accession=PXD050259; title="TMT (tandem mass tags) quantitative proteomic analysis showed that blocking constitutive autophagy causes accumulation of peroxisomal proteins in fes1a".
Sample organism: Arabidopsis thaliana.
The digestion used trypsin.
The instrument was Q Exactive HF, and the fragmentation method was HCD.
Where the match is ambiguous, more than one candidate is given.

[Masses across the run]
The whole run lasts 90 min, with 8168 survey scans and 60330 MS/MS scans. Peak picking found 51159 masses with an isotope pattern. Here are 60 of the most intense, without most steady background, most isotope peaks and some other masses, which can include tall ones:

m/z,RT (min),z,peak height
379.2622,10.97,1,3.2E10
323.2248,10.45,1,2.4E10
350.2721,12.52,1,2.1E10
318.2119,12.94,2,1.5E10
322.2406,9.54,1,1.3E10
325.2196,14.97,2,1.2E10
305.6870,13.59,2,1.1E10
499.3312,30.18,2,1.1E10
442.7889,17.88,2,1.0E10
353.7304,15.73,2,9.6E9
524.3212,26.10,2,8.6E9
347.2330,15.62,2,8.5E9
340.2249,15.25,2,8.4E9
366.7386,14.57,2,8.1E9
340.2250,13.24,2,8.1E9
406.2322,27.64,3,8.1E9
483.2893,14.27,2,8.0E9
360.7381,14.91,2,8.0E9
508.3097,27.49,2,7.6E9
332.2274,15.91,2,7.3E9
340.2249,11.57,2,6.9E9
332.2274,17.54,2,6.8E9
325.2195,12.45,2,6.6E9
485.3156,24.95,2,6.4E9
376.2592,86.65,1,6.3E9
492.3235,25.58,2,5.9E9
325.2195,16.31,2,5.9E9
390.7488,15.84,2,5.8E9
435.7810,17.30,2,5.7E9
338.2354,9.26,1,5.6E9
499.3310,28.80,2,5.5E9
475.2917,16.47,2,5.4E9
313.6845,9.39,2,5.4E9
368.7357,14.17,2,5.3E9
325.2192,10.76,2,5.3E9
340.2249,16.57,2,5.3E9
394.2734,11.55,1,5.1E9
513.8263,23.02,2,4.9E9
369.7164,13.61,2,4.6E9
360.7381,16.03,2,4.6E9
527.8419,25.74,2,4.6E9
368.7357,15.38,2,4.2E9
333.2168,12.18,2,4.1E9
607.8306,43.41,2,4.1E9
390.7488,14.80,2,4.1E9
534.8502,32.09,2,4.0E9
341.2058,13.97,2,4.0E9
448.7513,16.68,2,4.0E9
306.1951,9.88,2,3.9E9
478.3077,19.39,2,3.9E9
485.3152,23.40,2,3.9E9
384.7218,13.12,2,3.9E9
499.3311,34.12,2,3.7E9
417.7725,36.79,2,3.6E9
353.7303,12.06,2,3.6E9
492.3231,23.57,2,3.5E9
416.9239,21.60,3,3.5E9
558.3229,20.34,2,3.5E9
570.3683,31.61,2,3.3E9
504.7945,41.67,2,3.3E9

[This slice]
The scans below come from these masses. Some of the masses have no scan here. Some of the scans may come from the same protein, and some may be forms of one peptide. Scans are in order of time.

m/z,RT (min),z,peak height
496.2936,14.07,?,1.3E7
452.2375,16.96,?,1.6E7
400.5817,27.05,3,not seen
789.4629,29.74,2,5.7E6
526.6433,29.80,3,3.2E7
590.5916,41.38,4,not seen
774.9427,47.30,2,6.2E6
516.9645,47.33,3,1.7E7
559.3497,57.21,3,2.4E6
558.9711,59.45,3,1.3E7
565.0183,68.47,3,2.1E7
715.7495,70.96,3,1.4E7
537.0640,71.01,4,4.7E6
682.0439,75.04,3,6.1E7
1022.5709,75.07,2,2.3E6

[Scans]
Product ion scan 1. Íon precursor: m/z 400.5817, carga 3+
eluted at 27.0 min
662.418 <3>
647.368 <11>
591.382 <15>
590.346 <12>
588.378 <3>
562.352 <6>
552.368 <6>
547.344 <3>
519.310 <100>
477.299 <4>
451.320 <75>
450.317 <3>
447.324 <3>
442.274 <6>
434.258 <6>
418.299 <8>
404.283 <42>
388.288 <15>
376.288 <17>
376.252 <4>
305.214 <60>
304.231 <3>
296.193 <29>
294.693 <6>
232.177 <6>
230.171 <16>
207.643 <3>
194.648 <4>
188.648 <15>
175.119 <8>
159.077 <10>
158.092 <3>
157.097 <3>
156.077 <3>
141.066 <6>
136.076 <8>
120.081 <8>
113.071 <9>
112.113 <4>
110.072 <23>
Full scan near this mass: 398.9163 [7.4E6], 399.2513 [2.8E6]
Best hit: no peptide assigned

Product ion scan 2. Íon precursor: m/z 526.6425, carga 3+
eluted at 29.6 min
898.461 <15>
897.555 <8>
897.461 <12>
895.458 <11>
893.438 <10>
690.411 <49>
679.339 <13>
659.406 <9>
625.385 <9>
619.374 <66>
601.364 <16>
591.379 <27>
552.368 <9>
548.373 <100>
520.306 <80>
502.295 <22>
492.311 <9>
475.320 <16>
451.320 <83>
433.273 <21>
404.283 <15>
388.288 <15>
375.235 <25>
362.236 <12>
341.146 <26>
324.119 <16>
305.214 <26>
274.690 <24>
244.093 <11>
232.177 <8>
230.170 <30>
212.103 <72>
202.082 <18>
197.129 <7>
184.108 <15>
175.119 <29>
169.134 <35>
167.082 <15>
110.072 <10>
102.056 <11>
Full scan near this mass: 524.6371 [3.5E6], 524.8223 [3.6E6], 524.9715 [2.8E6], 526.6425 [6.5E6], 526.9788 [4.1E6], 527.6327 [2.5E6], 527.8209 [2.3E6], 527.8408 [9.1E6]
Best hit: (+304.21)-GASVAPNEPK(+304.21)
Confidence: very high, 99%
Fragment matches: 102.056 -> imm E, 184.108 -> internal PN-CO, 212.103 -> internal PN, 244.093 -> internal NE, 274.690 -> y2(2+), 305.214 -> intact tag, 341.146 -> internal PNE, 362.236 -> b1, 433.273 -> b2, 451.320 -> y1, 492.311 -> a3, 502.295 -> b3-H2O, 520.306 -> b3, 548.373 -> y2, 591.379 -> a4, 601.364 -> b4-H2O, 619.374 -> b4, 659.406 -> y3-H2O, 690.411 -> b5

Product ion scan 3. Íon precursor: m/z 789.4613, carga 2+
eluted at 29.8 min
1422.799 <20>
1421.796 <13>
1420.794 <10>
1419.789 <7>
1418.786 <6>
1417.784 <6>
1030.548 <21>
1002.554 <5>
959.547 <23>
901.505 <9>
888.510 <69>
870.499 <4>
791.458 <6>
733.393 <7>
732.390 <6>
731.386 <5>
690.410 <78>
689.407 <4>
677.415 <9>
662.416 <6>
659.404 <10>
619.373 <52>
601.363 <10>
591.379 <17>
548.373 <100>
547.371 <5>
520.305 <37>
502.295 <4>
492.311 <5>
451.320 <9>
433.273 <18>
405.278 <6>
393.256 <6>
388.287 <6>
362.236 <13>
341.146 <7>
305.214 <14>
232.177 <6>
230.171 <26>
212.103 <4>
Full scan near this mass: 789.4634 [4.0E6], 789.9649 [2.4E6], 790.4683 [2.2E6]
Same neutral mass as scan 2, at another charge and at about the same time. Shared peaks include that scan's b1, b2, b3, b4, b5, y1 and y2.
Best hit: (+304.21)-GASVAPNEPK(+304.21)
Confidence: very high, 99%
Fragment matches: 212.103 -> internal PN, 305.214 -> intact tag, 341.146 -> internal PNE, 362.236 -> b1, 405.278 -> a2, 433.273 -> b2, 451.320 -> y1, 492.311 -> a3, 502.295 -> b3-H2O, 520.305 -> b3, 548.373 -> y2, 591.379 -> a4, 601.363 -> b4-H2O, 619.373 -> b4, 659.404 -> y3-H2O, 662.416 -> a5, 677.415 -> y3, 690.410 -> b5, 791.458 -> y4, 870.499 -> y5-H2O, 888.510 -> y5, 901.505 -> b7, 959.547 -> y6, 1002.554 -> a8, 1030.548 -> b8

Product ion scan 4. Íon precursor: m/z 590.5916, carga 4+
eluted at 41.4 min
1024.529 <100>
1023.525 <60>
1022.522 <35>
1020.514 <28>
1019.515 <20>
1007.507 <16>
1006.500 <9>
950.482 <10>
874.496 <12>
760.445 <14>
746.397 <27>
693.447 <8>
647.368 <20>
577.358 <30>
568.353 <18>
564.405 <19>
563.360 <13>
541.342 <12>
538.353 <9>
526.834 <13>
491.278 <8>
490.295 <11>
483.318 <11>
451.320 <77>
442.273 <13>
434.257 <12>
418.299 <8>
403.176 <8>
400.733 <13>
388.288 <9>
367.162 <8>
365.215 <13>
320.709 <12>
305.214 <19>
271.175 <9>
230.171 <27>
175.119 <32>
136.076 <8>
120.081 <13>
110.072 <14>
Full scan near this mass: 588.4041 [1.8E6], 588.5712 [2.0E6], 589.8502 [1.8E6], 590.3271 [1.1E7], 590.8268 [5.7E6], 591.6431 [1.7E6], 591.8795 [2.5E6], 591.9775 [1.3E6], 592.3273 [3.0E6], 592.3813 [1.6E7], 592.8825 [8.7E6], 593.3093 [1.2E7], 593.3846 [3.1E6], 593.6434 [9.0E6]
Best hit: (+304.21)-K(+304.21)VESTPPDGM(+15.99)ELK(+304.21)
Confidence: very high, 99%
Fragment matches: 305.214 -> intact tag, 367.162 -> internal PPDG, 451.320 -> y1, 483.318 -> b3(2+), 526.834 -> b4(2+), 564.405 -> y2, 568.353 -> b5-H2O(2+), 577.358 -> b5(2+), 693.447 -> y3

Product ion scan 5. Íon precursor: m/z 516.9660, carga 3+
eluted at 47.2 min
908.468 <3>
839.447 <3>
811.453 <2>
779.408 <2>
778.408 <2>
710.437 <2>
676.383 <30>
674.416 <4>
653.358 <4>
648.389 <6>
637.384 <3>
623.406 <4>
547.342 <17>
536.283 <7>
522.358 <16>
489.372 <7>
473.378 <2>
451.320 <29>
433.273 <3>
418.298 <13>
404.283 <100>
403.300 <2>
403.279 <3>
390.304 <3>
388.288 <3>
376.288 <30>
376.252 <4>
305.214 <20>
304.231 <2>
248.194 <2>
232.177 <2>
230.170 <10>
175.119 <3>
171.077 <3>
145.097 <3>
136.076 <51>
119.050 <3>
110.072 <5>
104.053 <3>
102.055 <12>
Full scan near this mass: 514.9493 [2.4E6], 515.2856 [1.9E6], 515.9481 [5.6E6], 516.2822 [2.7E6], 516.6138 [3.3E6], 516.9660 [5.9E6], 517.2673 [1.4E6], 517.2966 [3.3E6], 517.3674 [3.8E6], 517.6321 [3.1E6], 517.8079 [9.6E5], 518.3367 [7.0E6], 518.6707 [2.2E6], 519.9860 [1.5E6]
Best hit: (+304.21)-LEEYSTAK(+304.21)
Confidence: very high, 99%
Fragment matches: 102.055 -> imm E, 136.076 -> imm Y, 305.214 -> intact tag, 390.304 -> a1, 418.298 -> b1, 451.320 -> y1, 522.358 -> y2, 547.342 -> b2, 623.406 -> y3, 648.389 -> a3, 676.383 -> b3, 710.437 -> y4, 811.453 -> a4, 839.447 -> b4, 908.468 -> b5-H2O

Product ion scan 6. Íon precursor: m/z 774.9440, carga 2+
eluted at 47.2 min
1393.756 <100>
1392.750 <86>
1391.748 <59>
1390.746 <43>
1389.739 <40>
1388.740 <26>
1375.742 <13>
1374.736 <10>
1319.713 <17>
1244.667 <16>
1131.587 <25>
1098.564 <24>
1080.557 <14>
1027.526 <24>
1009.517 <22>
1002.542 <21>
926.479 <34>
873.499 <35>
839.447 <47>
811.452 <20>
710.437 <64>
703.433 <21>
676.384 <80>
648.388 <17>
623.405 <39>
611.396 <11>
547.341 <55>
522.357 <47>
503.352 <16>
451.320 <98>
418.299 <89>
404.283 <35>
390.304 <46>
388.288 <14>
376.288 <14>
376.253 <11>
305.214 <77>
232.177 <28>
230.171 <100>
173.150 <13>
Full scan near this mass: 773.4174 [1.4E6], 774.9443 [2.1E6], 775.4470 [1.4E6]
The same neutral mass as scan 5, at another charge and at about the same time. Recurring here: scan 5's b1, b2, b3, b4, y1, y2, y3 and y4.
Best hit: (+304.21)-LEEYSTAK(+304.21)
Confidence: very high, 99%
Fragment matches: 305.214 -> intact tag, 390.304 -> a1, 418.299 -> b1, 451.320 -> y1, 522.357 -> y2, 547.341 -> b2, 623.405 -> y3, 648.388 -> a3, 676.384 -> b3, 710.437 -> y4, 811.452 -> a4, 839.447 -> b4, 873.499 -> y5, 926.479 -> b5, 1002.542 -> y6, 1009.517 -> b6-H2O, 1027.526 -> b6, 1080.557 -> b7-H2O, 1098.564 -> b7, 1131.587 -> y7

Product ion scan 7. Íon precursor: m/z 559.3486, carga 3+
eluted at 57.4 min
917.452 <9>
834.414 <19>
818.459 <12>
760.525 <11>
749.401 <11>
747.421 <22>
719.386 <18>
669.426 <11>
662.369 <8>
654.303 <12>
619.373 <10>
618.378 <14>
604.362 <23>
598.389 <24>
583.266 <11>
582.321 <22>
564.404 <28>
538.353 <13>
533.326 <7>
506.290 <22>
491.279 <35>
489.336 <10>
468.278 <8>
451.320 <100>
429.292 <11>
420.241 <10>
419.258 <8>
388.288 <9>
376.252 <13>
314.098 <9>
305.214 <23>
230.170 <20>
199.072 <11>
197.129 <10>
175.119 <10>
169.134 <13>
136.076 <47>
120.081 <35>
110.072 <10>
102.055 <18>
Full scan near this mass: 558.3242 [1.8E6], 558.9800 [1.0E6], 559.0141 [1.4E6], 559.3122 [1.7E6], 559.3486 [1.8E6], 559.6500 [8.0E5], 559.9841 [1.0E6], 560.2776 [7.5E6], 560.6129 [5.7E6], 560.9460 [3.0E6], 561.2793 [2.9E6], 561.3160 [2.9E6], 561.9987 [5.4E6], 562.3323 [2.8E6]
Best hit: not identified

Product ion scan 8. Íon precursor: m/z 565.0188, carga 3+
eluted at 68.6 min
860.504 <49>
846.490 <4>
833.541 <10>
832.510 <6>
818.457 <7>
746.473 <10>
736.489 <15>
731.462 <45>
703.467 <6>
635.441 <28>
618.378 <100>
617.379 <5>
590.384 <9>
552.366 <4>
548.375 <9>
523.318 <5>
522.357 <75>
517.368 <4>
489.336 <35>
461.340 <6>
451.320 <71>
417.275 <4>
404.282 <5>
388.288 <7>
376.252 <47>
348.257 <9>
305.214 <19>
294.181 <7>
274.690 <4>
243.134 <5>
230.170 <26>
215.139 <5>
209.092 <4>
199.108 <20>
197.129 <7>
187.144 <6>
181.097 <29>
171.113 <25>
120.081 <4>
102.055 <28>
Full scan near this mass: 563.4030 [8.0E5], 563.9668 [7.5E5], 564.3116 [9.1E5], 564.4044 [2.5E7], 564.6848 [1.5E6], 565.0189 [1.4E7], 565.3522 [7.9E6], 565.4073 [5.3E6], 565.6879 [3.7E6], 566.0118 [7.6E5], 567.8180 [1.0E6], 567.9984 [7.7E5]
Best hit: (+304.21)-AIELEPTLAK(+304.21)
Confidence: very high, 99%
Fragment matches: 102.055 -> imm E, 171.113 -> internal PT-CO, 181.097 -> internal PT-H2O, 187.144 -> internal TL-CO, 197.129 -> internal TL-H2O, 199.108 -> internal PT, 215.139 -> internal TL, 243.134 -> internal IE, 305.214 -> intact tag, 348.257 -> a1, 376.252 -> b1, 417.275 -> y5(2+), 451.320 -> y1, 461.340 -> a2, 489.336 -> b2, 522.357 -> y2, 590.384 -> a3, 618.378 -> b3, 635.441 -> y3, 703.467 -> a4, 731.462 -> b4, 736.489 -> y4, 832.510 -> a5, 833.541 -> y5, 860.504 -> b5

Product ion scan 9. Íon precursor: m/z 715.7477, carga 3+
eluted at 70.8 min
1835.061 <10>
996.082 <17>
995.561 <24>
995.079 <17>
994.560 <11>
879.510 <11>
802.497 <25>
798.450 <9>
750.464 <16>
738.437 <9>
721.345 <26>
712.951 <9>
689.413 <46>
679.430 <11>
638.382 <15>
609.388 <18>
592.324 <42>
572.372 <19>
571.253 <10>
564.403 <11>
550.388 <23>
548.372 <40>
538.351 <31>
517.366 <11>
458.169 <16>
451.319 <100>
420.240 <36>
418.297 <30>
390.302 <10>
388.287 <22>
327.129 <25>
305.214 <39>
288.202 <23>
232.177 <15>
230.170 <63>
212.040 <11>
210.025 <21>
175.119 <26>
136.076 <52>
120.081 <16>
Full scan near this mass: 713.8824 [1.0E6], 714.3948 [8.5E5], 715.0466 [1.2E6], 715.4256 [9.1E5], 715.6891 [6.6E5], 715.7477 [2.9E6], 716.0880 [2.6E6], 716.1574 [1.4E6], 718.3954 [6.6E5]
Best hit: (+304.21)-DWDK(+304.21)LEAEVK(+304.21)
Confidence: very high, 99%
Fragment matches: 305.214 -> intact tag, 420.240 -> b1, 451.319 -> y1, 550.388 -> y2, 679.430 -> y3, 712.951 -> y7(2+), 721.345 -> b3, 750.464 -> y4, 879.510 -> y5

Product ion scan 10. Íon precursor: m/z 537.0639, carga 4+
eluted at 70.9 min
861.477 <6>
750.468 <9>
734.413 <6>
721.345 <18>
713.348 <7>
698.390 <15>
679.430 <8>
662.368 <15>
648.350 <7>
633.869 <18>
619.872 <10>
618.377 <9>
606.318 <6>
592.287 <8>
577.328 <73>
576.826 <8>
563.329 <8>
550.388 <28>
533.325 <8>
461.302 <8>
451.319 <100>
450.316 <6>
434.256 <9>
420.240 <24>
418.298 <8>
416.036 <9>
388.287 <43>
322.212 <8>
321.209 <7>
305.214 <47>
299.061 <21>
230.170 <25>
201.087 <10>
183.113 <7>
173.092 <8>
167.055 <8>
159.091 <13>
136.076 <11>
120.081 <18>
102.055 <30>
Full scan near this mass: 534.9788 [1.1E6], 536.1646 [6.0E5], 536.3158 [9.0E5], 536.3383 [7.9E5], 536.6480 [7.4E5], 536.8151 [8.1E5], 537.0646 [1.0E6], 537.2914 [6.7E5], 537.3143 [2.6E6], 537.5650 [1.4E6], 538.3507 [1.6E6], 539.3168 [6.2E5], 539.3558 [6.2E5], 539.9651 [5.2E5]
The same neutral mass as scan 9, at another charge and at about the same time. The peaks in common include scan 9's b1, b3, y1, y2, y3 and y4.
Best hit: (+304.21)-DWDK(+304.21)LEAEVK(+304.21)
Confidence: very high, 99%
Fragment matches: 102.055 -> imm E, 159.091 -> imm W, 173.092 -> internal EA-CO, 201.087 -> internal EA, 305.214 -> intact tag, 420.240 -> b1, 451.319 -> y1, 550.388 -> y2, 577.328 -> b4(2+), 606.318 -> b2, 633.869 -> b5(2+), 679.430 -> y3, 698.390 -> b6(2+), 721.345 -> b3, 734.413 -> internal WDK(+304.21), 750.468 -> y4

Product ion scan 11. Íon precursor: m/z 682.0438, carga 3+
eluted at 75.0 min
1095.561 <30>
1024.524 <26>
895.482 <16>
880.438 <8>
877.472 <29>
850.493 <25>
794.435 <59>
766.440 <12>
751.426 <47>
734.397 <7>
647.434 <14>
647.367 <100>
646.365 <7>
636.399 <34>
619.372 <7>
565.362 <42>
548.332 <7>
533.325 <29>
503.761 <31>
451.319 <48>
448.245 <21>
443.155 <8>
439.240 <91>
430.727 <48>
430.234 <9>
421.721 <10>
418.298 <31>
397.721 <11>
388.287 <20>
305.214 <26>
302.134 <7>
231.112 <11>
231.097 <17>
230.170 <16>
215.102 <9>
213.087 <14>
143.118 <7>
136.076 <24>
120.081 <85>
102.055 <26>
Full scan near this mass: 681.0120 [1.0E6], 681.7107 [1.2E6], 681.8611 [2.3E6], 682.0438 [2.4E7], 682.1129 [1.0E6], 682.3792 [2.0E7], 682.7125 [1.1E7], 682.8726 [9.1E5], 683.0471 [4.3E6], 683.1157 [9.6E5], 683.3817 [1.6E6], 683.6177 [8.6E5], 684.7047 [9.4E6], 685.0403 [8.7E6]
Best hit: (+304.21)-IDNFTEAVVDANK(+304.21)
Confidence: very high, 99%
Fragment matches: 102.055 -> imm E, 120.081 -> imm F, 213.087 -> internal TE-H2O, 215.102 -> internal VD, 231.097 -> internal TE, 302.134 -> internal TEA, 305.214 -> intact tag, 418.298 -> b1, 451.319 -> y1, 533.325 -> b2, 548.332 -> y2-NH3, 565.362 -> y2, 619.372 -> a3, 636.399 -> y3, 647.367 -> b3, 734.397 -> y4-NH3, 751.426 -> y4, 766.440 -> a4, 794.435 -> b4, 850.493 -> y5, 877.472 -> b5-H2O, 895.482 -> b5, 1024.524 -> b6, 1095.561 -> b7

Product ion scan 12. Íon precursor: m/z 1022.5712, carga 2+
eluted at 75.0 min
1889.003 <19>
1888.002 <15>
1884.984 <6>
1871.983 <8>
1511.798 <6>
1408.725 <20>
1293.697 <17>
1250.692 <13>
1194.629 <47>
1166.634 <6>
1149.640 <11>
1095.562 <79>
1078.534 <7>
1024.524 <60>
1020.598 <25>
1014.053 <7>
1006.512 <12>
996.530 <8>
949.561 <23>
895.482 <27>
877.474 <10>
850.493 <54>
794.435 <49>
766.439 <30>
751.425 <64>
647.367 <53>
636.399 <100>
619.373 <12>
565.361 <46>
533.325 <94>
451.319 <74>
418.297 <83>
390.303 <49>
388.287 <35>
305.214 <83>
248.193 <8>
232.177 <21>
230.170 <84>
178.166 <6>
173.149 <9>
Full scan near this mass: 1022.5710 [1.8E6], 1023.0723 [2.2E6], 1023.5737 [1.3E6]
The same neutral mass as scan 11, in a different charge state and at about the same time. The peaks in common include that scan's b5, b6, b7, y1, y2, y3, y4 and y5.
Best hit: (+304.21)-IDNFTEAVVDANK(+304.21)
Confidence: high, 90%
Fragment matches: 305.214 -> intact tag, 390.303 -> a1, 418.297 -> b1, 451.319 -> y1, 533.325 -> b2, 565.361 -> y2, 619.373 -> a3, 636.399 -> y3, 647.367 -> b3, 751.425 -> y4, 766.439 -> a4, 794.435 -> b4, 850.493 -> y5, 877.474 -> b5-H2O, 895.482 -> b5, 949.561 -> y6, 996.530 -> a6, 1006.512 -> b6-H2O, 1014.053 -> prec-NH3(2+), 1020.598 -> y7, 1024.524 -> b6, 1078.534 -> b7-NH3, 1095.562 -> b7, 1149.640 -> y8, 1166.634 -> a8, 1194.629 -> b8, 1250.692 -> y9, 1293.697 -> b9, 1408.725 -> b10, 1511.798 -> y11

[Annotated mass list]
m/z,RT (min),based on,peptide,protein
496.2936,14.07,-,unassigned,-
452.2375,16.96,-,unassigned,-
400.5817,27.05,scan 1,unassigned,-
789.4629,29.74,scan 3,(+304.21)-GASVAPNEPK(+304.21),SGT1B
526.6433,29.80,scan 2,(+304.21)-GASVAPNEPK(+304.21),SGT1B
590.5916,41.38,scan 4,(+304.21)-K(+304.21)VESTPPDGM(+15.99)ELK(+304.21),SGT1B
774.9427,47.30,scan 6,(+304.21)-LEEYSTAK(+304.21),SGT1B
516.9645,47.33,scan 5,(+304.21)-LEEYSTAK(+304.21),SGT1B
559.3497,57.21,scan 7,unassigned,-
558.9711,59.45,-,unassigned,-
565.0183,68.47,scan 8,(+304.21)-AIELEPTLAK(+304.21),SGT1B
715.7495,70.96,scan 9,(+304.21)-DWDK(+304.21)LEAEVK(+304.21),SGT1B (or a close relative)
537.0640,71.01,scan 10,(+304.21)-DWDK(+304.21)LEAEVK(+304.21),SGT1B (or a close relative)
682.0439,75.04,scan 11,(+304.21)-IDNFTEAVVDANK(+304.21),SGT1B
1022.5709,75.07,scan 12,(+304.21)-IDNFTEAVVDANK(+304.21),SGT1B

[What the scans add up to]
- Scans 2, 3, 4, 5, 6, 8, 9, 10, 11 and 12: 6 peptides of Protein SGT1 homolog B (SGT1B, Q9SUT5). These scans cover residues 49-71, 83-90, 96-105, 277-286 and 342-354 of its 358 residues. 1 of the peptides could also come from a close relative.